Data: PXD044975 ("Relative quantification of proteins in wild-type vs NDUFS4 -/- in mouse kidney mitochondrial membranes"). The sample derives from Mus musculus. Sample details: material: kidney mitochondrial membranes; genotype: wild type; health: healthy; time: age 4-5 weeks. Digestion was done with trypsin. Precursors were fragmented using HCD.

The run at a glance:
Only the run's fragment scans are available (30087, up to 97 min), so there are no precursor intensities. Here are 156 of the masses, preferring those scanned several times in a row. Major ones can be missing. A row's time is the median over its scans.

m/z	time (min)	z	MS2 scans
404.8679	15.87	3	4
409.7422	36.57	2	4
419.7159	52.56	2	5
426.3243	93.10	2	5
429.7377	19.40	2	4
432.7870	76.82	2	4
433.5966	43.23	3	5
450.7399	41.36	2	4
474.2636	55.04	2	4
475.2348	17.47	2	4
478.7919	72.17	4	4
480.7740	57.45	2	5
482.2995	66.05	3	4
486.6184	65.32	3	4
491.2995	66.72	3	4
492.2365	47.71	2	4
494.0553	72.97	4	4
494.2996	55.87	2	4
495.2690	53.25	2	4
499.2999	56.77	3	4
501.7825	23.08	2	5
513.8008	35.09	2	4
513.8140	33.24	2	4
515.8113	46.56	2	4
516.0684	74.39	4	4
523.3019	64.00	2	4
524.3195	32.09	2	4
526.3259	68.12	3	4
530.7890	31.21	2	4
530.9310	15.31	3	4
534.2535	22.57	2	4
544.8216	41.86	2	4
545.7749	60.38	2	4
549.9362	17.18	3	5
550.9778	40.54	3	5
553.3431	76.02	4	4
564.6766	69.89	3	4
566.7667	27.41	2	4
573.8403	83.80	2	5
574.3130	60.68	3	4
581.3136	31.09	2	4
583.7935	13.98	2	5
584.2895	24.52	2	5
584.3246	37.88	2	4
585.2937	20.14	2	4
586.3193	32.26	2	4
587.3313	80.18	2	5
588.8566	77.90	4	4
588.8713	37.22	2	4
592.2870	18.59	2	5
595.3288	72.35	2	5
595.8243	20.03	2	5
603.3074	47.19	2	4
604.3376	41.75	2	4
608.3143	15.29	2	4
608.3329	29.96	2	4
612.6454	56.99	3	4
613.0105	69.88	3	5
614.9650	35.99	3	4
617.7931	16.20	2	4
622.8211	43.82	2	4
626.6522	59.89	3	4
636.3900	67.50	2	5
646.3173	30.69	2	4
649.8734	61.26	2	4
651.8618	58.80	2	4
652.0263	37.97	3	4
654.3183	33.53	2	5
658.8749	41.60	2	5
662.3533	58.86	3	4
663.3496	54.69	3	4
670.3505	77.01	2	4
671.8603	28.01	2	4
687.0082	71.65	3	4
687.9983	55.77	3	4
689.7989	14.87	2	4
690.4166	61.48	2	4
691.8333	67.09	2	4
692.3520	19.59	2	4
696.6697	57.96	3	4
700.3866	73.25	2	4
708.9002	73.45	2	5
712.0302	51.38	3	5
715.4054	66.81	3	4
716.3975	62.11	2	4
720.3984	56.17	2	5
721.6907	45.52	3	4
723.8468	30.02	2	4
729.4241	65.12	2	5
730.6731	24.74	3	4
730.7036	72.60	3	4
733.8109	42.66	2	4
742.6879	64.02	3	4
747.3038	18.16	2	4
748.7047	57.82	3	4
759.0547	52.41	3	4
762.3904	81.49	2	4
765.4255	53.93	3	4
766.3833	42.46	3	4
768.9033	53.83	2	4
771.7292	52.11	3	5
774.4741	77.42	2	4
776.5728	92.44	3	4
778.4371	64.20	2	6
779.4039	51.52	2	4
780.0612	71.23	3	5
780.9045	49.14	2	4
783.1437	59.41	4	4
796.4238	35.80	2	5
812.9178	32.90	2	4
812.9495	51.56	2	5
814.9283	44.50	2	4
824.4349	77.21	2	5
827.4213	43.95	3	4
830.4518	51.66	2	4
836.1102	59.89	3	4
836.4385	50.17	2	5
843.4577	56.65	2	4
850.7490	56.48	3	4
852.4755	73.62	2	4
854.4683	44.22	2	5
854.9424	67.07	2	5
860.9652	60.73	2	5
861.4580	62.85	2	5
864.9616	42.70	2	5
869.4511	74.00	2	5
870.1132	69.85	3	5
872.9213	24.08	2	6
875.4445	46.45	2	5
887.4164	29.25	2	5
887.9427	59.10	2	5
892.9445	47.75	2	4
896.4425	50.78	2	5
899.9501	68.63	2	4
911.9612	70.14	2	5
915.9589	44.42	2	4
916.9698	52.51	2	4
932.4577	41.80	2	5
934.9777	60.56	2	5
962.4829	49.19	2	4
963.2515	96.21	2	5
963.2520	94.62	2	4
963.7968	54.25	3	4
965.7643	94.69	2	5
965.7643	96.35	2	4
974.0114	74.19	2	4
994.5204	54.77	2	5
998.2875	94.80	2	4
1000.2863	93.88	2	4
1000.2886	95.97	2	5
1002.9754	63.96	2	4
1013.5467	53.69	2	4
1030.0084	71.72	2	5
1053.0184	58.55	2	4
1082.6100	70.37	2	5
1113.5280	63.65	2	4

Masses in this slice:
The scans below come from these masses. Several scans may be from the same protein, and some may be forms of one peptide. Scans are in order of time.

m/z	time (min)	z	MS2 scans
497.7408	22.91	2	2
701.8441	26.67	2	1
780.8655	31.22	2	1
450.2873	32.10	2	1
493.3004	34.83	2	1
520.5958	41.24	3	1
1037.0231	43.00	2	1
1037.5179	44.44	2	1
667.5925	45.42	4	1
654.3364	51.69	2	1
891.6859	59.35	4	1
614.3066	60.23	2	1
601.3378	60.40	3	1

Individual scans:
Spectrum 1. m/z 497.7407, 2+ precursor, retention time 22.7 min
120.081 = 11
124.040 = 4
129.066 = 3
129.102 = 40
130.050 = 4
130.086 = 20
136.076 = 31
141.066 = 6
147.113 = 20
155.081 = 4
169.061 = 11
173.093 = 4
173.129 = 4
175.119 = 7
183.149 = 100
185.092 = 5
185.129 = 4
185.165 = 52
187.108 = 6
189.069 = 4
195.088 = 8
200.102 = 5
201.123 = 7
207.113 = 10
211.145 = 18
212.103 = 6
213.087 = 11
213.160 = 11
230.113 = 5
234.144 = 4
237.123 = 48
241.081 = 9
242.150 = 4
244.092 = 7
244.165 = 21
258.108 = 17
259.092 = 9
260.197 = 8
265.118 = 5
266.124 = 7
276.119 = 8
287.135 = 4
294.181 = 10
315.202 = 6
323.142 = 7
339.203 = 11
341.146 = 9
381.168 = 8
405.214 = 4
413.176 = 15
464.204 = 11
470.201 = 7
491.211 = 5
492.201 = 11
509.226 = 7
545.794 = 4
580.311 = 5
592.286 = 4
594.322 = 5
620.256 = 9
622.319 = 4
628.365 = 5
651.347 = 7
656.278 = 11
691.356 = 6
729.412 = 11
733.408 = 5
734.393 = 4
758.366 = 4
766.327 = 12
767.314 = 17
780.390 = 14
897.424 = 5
Fragment assignments: no assignments
Leading candidate: no peptide assigned

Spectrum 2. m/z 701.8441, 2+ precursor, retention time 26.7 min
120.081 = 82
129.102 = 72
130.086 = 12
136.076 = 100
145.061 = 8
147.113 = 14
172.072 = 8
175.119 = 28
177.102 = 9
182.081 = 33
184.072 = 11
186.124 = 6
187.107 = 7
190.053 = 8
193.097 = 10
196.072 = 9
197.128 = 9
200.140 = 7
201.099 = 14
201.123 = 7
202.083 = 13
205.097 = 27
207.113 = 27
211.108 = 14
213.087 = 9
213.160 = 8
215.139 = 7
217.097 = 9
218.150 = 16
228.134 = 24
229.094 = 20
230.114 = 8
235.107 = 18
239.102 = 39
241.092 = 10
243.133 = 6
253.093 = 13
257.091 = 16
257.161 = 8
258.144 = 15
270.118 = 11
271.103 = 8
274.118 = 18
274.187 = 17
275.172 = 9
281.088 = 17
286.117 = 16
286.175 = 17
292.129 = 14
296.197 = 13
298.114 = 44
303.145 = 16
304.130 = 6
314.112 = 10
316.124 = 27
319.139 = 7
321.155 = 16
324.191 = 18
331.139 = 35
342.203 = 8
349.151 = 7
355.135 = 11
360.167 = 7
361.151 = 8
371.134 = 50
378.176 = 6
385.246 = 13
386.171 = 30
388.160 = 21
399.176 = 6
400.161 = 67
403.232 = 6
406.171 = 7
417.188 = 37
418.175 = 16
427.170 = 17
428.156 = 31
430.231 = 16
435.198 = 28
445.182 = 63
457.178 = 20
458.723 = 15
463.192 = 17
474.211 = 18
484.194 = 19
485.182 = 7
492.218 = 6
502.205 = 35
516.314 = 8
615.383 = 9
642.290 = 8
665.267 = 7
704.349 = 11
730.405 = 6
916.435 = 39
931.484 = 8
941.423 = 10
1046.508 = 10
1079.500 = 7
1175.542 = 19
Fragment assignments: y1 175.119; y2 274.187; y3 403.232; y4 516.314; y5 615.383; y6 730.405; y8 931.484; y9 1046.508; y10 1175.542; b2 228.134; y2-NH3 257.161; b2-NH3 211.108; a2 200.140
Leading candidate: VQEDNSDVIEVR - 90%
Source protein: Sushi domain-containing protein 2 (Susd2, Q9DBX3)

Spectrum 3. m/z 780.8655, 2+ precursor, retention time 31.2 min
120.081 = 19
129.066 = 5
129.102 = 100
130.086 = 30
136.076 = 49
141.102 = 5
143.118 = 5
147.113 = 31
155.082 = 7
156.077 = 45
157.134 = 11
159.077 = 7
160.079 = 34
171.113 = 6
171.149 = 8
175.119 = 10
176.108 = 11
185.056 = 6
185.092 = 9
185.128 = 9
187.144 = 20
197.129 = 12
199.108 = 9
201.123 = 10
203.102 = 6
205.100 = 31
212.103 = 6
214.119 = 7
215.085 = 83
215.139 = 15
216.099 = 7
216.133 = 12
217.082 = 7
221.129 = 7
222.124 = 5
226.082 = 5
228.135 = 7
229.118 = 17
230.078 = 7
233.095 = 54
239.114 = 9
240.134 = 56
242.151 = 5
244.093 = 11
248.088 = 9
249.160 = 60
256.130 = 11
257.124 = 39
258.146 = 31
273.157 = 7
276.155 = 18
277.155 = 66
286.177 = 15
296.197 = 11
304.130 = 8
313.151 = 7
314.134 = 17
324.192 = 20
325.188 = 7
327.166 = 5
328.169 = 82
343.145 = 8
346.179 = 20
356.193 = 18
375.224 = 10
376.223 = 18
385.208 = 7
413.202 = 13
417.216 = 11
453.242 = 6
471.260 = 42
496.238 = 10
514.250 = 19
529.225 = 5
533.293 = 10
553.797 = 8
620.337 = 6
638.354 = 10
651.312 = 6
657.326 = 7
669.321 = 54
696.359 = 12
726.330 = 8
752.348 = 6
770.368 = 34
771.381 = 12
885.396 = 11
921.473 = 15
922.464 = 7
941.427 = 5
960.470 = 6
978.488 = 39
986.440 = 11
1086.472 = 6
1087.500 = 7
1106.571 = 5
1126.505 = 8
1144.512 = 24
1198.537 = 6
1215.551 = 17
Fragment assignments: y1 156.077; y2 257.124; y3 356.193; y6 669.321; y7 770.368; y8 885.396; y9 986.440; y10 1087.500; y11 1144.512; y12 1215.551; b2 233.095; b3 346.179; b4 417.216; y2-H2O 239.114; y6-H2O 651.312; y11-H2O 1126.505; b2-H2O 215.085; b3-H2O 328.169; a2 205.100; internal-IAG 242.151; internal-TIA 286.177; internal-DTP 314.134; internal-PTDV 413.202; internal-PTDVT 514.250
Leading candidate: MTIAGTTDTPTDVTH - 99%
Source protein: Glycerol-3-phosphate dehydrogenase, mitochondrial (Gpd2, Q64521)

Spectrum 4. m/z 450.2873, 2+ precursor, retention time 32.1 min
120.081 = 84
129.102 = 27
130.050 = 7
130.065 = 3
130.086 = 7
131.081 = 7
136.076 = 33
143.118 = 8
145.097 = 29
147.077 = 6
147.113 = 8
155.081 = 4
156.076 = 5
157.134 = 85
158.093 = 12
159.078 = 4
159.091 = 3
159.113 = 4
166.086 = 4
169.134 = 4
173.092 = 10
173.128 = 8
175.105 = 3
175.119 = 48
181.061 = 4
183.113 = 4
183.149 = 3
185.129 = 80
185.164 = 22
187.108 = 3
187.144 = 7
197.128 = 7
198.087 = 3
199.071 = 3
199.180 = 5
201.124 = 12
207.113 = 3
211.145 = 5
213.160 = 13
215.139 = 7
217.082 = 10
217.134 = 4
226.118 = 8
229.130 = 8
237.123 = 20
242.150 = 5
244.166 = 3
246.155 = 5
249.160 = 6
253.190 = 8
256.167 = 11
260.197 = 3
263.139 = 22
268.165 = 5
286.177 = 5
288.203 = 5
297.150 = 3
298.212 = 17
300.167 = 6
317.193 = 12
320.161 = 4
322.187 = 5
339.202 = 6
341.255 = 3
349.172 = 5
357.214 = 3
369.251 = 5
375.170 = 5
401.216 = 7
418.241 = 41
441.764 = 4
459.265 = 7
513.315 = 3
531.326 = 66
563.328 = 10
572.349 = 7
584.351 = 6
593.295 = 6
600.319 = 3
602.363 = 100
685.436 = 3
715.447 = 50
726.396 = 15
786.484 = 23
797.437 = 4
Fragment assignments: y1 175.119; y2 246.155; y3 317.193; y4 418.241; y5 531.326; y6 602.363; y7 715.447; y8 786.484; b2 185.129; b3 298.212; b4 369.251; y1-NH3 158.093; y2-NH3 229.130; y3-NH3 300.167; y4-NH3 401.216; y5-H2O 513.315; y6-H2O 584.351; a2 157.134; a4 341.255; internal-TA-CO 145.097; internal-TA-H2O 155.081; internal-TA 173.092; internal-LT-CO 187.144; internal-LT-H2O 197.128; internal-LT 215.139; internal-AIA 256.167; internal-ALT-H2O 268.165; internal-ALT 286.177; internal-ALTA 357.214
Leading candidate: LAIALTAAR - 99%
Source protein: Glycerol-3-phosphate dehydrogenase, mitochondrial (Gpd2, Q64521)

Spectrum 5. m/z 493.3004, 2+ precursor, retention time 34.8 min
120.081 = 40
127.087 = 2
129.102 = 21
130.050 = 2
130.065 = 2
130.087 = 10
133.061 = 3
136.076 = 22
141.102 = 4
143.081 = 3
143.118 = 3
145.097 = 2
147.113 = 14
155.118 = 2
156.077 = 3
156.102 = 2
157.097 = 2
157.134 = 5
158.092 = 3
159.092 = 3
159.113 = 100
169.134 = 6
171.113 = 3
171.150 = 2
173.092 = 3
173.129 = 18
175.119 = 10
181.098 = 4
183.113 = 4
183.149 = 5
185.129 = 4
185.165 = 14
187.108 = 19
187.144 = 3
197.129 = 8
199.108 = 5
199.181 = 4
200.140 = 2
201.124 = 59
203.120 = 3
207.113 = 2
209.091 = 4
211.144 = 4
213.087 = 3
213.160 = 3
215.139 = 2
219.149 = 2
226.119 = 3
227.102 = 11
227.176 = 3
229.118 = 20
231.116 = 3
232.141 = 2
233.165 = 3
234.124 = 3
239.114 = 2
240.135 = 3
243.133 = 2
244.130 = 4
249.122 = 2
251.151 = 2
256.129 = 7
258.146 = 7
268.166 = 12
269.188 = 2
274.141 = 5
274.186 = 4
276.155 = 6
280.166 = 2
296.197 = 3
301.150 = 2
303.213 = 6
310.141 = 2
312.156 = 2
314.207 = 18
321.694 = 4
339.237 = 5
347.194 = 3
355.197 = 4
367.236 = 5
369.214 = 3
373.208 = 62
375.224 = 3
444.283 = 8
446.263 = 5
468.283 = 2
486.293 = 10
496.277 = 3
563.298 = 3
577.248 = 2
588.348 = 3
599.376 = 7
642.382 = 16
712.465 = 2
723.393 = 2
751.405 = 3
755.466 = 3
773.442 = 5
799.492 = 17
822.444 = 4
Fragment assignments: y1 147.113; y2 276.155; y3 373.208; y4 486.293; y5 599.376; y6 712.465; y7 799.492; b2 187.108; b3 274.141; y1-H2O 129.102; y1-NH3 130.087; y2-H2O 258.146; y3-H2O 355.197; y4-H2O 468.283; b3-H2O 256.129; b4-H2O 369.214; a2 159.113; internal-SIL-H2O 296.197; internal-SIL 314.207
Leading candidate: SVSILLPEK - 99%
Source protein: Sushi domain-containing protein 2 (Susd2, Q9DBX3)

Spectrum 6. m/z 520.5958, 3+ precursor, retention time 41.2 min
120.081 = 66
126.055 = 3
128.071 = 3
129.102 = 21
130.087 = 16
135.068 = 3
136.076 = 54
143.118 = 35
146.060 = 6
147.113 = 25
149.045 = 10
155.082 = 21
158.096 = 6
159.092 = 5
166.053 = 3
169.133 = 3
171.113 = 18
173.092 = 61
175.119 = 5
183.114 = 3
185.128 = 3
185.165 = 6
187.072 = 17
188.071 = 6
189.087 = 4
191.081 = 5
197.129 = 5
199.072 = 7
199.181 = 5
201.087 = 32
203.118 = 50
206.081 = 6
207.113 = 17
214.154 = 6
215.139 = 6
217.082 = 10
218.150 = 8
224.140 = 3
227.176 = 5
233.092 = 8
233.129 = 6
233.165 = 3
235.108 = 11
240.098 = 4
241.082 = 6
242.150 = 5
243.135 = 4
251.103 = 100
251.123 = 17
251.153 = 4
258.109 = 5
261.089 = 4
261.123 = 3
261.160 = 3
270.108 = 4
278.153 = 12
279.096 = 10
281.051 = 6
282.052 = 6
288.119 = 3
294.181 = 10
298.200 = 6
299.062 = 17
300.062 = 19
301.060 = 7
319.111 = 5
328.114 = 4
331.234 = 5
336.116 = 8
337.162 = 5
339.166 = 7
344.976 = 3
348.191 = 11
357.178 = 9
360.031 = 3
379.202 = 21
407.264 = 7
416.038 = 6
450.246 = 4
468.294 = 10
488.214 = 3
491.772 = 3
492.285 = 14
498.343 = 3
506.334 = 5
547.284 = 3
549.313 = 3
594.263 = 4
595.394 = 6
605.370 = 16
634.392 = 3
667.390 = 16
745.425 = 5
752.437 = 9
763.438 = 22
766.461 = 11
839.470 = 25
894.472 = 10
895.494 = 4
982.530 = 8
Fragment assignments: y1 147.113; y2 218.150; y3 331.234; y4 468.294; y6 667.390; y7 766.461; y8 895.494; y9 982.530; y9++ 491.772; b2 279.096; b3 336.116; y1-H2O 129.102; y1-NH3 130.087; y10-H2O++ 547.284; b2-H2O 261.089; a2 251.103; internal-AQH 337.162; internal-AQHL 450.246; Imm-Y 136.076
Leading candidate: DYGLESEVAQHLAK - 98%
Source protein: Glycerol-3-phosphate dehydrogenase, mitochondrial (Gpd2, Q64521)

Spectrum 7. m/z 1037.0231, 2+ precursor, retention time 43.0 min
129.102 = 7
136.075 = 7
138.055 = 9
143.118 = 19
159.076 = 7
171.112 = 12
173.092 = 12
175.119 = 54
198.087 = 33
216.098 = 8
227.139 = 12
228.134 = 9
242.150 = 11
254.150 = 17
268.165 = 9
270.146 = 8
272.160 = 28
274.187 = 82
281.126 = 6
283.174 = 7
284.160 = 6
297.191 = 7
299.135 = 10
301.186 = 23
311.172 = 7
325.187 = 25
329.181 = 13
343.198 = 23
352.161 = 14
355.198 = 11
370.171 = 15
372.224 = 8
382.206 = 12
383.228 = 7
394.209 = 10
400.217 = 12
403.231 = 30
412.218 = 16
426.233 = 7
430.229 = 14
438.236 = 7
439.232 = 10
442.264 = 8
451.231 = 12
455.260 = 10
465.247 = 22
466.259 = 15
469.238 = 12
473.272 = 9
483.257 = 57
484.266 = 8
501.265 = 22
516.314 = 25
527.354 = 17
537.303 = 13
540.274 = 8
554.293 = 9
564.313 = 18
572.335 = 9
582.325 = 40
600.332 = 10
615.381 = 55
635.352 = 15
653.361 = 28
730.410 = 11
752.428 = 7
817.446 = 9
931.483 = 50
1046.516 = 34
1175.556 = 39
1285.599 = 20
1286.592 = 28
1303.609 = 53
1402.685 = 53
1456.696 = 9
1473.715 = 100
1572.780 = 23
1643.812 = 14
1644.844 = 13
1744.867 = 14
Compared with scan 2, this peptide measures about 670.36 Da heavier. The peaks in common include that scan's y2, y3, y4, y5, y6, y8, y9 and y10.
Fragment assignments: y1 175.119; y2 274.187; y3 403.231; y4 516.314; y5 615.381; y6 730.410; y7 817.446; y8 931.483; y9 1046.516; y10 1175.556; y11 1303.609; y12 1402.685; y13 1473.715; y14 1572.780; y15 1643.812; y16 1744.867; b2 159.076; b3 216.098; b4 329.181; b5 430.229; b6 501.265; b7 600.332; y11-H2O 1285.599; y11-NH3 1286.592; y13-NH3 1456.696; b3-H2O 198.087; b4-H2O 311.172; b5-H2O 412.218; b6-H2O 483.257; b7-H2O 582.325; b8-H2O 653.361; b9-H2O 752.428; a4 301.186; a6 473.272; internal-GL-CO 143.118; internal-GL 171.112; internal-TA 173.092; internal-VQ 228.134; internal-AVA 242.150; internal-TGL-H2O 254.150; internal-TGL 272.160; internal-GLTA 343.198
Leading candidate: GTGLTAVAVQEDNSDVIEVR - 99%
Source protein: Sushi domain-containing protein 2 (Susd2, Q9DBX3)

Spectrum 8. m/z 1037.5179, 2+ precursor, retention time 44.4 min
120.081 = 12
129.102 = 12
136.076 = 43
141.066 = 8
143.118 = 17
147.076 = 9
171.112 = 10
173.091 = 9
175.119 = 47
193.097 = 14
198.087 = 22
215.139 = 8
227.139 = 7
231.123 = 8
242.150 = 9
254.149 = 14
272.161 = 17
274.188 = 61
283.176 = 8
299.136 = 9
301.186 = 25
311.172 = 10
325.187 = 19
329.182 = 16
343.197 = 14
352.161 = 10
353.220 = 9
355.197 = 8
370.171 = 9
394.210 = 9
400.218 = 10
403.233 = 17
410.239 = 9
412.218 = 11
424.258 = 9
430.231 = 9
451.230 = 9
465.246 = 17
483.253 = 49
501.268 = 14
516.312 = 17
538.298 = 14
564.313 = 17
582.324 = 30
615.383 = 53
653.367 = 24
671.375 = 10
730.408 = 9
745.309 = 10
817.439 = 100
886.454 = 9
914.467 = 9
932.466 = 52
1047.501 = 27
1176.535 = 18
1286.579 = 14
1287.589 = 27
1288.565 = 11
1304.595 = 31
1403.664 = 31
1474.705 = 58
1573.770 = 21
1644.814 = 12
Against scan 7, the neutral mass is about 0.99 Da heavier. The peaks in common include that scan's b6, y1, y2, y3, y4, y5, y6 and y7. Moved by the same mass: that scan's y8 to 932.466, y9 to 1047.501, y10 to 1176.535, y11 to 1304.595, y12 to 1403.664.
Fragment assignments: y1 175.119; y2 274.188; y3 403.233; y4 516.312; y5 615.383; y6 730.408; y7 817.439; y8 932.466; y9 1047.501; y10 1176.535; y11 1304.595; y12 1403.664; y13 1474.705; y14 1573.770; y15 1644.814; b4 329.182; b5 430.231; b6 501.268; b8 671.375; y8-H2O 914.467; y11-H2O 1286.579; y11-NH3 1287.589; b2-H2O 141.066; b3-H2O 198.087; b4-H2O 311.172; b5-H2O 412.218; b6-H2O 483.253; b7-H2O 582.324; b8-H2O 653.367; a4 301.186; internal-GL-CO 143.118; internal-GL 171.112; internal-TA 173.091; internal-LT 215.139; internal-AVA 242.150; internal-TGL-H2O 254.149; internal-TGL 272.161; internal-GLTA 343.197
Leading candidate: GTGLTAVAVQEDN(+0.98)SDVIEVR - 99%
Source protein: Sushi domain-containing protein 2 (Susd2, Q9DBX3)

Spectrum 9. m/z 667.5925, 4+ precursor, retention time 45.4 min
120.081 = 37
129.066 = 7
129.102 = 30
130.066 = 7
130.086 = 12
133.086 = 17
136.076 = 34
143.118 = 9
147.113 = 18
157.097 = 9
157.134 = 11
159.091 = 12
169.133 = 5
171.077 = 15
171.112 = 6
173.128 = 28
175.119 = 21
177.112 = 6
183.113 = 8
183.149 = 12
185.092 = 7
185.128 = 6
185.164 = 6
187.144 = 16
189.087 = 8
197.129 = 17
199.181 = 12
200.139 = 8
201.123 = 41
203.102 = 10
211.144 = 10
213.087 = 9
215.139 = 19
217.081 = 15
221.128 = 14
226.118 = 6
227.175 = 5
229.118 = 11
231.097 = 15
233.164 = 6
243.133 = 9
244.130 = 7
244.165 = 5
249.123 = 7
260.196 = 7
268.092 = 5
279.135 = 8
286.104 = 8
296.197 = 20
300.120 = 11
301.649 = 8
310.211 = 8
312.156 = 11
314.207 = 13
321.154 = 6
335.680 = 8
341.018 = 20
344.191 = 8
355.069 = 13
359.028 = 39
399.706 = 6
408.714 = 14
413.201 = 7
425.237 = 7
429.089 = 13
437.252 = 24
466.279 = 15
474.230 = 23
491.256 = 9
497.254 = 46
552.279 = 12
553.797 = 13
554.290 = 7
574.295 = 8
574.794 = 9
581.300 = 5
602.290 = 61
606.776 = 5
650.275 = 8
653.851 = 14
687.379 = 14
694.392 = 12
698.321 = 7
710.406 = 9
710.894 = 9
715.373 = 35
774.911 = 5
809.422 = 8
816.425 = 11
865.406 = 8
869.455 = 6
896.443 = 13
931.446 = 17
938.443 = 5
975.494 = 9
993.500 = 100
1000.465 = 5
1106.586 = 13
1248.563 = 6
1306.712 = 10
Fragment assignments: y1 147.113; y3 466.279; y4 581.300; y5 694.392; y6 809.422; y7 896.443; y8 993.500; y8++ 497.254; y9 1106.586; y9++ 553.797; y11 1306.712; y11++ 653.851; y12++ 710.406; y13++ 774.911; b4 474.230; b5 602.290; b5++ 301.649; b6 715.373; b7 816.425; b7++ 408.714; b8 931.446; b11 1248.563; y1-H2O 129.102; y1-NH3 130.086; y8-H2O 975.494; b7-H2O++ 399.706; b9-H2O 1000.465; a5 574.295; a6 687.379; internal-ISL-H2O 296.197; internal-PSD 300.120; internal-ISL 314.207; internal-LPSD 413.201; Imm-Y 136.076
Leading candidate: SRTEQLTDSTEISLLPSDIDRYK - 99%
Source protein: Glycerol-3-phosphate dehydrogenase, mitochondrial (Gpd2, Q64521)

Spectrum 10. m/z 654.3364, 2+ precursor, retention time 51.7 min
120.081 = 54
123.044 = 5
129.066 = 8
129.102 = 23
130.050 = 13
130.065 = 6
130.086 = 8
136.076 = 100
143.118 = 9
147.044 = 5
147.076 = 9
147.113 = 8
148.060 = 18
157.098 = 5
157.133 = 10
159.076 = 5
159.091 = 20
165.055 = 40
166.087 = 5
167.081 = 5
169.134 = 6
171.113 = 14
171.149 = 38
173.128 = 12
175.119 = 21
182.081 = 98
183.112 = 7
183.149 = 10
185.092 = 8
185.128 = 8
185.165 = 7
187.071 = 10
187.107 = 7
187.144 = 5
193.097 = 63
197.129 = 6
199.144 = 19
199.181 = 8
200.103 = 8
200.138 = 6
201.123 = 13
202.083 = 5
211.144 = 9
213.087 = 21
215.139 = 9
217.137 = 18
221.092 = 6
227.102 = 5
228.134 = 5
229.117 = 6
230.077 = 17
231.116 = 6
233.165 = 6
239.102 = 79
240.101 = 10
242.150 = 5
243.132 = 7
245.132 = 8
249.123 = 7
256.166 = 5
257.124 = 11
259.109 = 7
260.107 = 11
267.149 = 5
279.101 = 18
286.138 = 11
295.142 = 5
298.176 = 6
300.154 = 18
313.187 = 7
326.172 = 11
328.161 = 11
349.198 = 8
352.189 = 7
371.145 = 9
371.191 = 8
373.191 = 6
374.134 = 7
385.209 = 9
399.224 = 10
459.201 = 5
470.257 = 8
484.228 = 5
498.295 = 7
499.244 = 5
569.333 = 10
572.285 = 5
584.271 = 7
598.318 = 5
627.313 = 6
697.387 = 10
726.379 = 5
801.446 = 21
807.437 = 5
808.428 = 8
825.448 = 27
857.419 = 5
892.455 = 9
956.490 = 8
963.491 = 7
Fragment assignments: y1 182.081; y2 239.102; y3 352.189; b2 199.144; b3 256.166; b4 385.209; b5 498.295; b6 569.333; b7 697.387; b8 825.448; b9 956.490; y2-H2O 221.092; b8-H2O 807.437; b8-NH3 808.428; a2 171.149; internal-VGE 286.138; internal-GEL 300.154; internal-LAQ 313.187; internal-AQQ 328.161; internal-GELA 371.191; internal-QMI 373.191; internal-VGEL 399.224; internal-AQQM 459.201; Imm-Y 136.076
Leading candidate: VVGELAQQMIGY - 99%
Source protein: Succinate--CoA ligase [GDP-forming] subunit beta, mitochondrial (Suclg2, Q9Z2I8)

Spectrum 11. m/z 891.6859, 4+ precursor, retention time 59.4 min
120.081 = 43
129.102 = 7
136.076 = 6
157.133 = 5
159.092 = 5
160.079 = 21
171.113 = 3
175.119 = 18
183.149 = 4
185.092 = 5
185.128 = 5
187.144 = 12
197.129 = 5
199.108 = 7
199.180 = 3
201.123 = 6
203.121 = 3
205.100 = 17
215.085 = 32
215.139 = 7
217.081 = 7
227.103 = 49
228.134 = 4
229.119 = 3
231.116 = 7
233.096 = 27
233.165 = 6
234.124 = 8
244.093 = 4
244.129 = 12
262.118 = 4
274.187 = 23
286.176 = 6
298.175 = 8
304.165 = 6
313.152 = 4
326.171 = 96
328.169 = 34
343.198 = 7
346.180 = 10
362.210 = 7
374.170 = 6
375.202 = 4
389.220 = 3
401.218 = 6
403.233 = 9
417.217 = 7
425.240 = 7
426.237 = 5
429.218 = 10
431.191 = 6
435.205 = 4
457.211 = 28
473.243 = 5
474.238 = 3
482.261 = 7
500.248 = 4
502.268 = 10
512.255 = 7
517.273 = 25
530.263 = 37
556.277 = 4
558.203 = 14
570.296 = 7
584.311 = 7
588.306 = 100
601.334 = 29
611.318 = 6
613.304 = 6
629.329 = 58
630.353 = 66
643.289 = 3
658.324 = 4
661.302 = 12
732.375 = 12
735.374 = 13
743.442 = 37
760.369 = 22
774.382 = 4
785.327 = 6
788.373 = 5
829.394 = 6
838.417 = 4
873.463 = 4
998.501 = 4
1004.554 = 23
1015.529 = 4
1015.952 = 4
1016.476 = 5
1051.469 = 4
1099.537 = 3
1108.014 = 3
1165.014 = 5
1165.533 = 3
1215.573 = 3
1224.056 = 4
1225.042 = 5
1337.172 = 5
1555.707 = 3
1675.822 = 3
Relative to scan 3, this peptide measures about 2003.00 Da heavier. Shared peaks include scan 3's b2, b3 and b4.
Fragment assignments: y1 175.119; y2 274.187; y3 403.233; y4 517.273; y5 630.353; y6 743.442; y8 1004.554; b2 233.096; b3 346.180; b4 417.217; b5 474.238; b23++ 1224.056; y4-NH3 500.248; b2-H2O 215.085; b3-H2O 328.169; b7-H2O 658.324; a2 205.100; a4 389.220; internal-TIA 286.176; internal-IPS 298.175; internal-TIAG 343.198; internal-INF 375.202; internal-PSEED 558.203; Imm-F 120.081
Leading candidate: MTIAGTTDTPTDVTHHPIPSEEDINFILNEVR - 90%
Source protein: Glycerol-3-phosphate dehydrogenase, mitochondrial (Gpd2, Q64521)

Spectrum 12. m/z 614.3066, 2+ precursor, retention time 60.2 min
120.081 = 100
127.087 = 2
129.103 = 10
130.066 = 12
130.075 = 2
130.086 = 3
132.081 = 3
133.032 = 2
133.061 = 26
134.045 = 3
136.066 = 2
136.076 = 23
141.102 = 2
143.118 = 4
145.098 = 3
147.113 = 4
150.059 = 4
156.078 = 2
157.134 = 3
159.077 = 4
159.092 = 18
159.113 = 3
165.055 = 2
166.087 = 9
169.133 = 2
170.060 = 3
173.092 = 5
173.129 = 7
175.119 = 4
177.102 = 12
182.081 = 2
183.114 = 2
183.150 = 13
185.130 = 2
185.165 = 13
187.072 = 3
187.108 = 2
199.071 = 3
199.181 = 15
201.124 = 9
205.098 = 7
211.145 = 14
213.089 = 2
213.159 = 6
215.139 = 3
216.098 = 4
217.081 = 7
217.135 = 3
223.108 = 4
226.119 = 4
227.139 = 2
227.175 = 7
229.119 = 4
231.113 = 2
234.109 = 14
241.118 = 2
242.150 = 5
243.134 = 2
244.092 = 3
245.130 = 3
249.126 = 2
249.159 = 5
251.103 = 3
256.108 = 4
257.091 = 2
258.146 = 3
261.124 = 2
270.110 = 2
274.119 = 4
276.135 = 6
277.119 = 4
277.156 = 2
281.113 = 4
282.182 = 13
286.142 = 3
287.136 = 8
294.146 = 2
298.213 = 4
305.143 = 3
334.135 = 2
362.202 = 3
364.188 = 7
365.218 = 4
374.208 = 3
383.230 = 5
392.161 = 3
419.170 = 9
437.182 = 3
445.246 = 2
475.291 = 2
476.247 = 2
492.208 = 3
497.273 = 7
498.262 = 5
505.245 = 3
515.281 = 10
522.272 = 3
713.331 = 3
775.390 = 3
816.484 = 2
Fragment assignments: y1 133.061; y2 234.109; y3 305.143; y5 515.281; b2 274.119; b3 437.182; b5 713.331; y2-H2O 216.098; y2-NH3 217.081; y3-H2O 287.136; y5-H2O 497.273; y5-NH3 498.262; b2-H2O 256.108; b3-H2O 419.170; internal-PLA 282.182; internal-SYL 364.188; internal-LYP 374.208; internal-PLAT 383.230; internal-YPLA 445.246; Imm-Y 136.076; Imm-W 159.092
Leading candidate: WSYLYPLATN - 99%
Source protein: Sushi domain-containing protein 2 (Susd2, Q9DBX3)

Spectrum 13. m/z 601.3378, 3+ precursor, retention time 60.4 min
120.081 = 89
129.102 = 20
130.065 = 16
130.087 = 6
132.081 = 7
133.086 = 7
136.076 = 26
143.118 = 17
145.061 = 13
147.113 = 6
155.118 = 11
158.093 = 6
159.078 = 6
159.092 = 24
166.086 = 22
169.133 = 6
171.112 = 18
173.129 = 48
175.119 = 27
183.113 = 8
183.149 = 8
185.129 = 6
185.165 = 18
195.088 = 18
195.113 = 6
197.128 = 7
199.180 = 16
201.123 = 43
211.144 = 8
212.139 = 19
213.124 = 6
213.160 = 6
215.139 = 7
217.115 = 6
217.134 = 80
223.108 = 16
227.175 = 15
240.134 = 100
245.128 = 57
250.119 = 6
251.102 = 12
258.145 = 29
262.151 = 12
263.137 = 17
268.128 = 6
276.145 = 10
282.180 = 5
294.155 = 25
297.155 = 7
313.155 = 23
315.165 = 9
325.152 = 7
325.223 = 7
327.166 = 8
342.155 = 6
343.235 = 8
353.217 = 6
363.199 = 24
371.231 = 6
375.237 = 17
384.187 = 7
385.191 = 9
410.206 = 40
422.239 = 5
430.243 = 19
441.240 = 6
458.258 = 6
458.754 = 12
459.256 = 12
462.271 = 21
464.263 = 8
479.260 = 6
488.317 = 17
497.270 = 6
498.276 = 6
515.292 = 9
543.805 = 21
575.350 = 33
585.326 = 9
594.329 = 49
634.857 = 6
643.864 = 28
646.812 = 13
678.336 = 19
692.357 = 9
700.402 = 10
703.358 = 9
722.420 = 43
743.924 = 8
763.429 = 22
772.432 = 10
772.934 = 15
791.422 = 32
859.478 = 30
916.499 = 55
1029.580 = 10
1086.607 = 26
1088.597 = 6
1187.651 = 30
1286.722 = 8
Fragment assignments: no assignments
Leading candidate: unassigned

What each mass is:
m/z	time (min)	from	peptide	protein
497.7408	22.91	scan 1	unknown	-
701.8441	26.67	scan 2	VQEDNSDVIEVR	Susd2
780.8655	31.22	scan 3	MTIAGTTDTPTDVTH	Gpd2
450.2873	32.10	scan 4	LAIALTAAR	Gpd2
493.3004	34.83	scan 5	SVSILLPEK	Susd2
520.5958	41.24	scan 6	DYGLESEVAQHLAK	Gpd2
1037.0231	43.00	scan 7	GTGLTAVAVQEDNSDVIEVR	Susd2
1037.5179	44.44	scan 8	GTGLTAVAVQEDN(+0.98)SDVIEVR	Susd2
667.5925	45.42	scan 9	SRTEQLTDSTEISLLPSDIDRYK	Gpd2
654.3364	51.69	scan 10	VVGELAQQMIGY	Suclg2
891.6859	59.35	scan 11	MTIAGTTDTPTDVTHHPIPSEEDINFILNEVR	Gpd2
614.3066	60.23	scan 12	WSYLYPLATN	Susd2
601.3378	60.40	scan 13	unknown	-

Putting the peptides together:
- Scans 2, 5, 7, 8 and 12: 4 peptides of Sushi domain-containing protein 2 (Susd2, Q9DBX3). These scans cover residues 211-220, 497-516 and 576-584 of its 820 residues.
- Scans 3, 4, 6, 9 and 11: 5 peptides of Glycerol-3-phosphate dehydrogenase, mitochondrial (Gpd2, Q64521). These scans cover residues 230-238, 349-380, 486-499 and 607-629 of its 727 residues.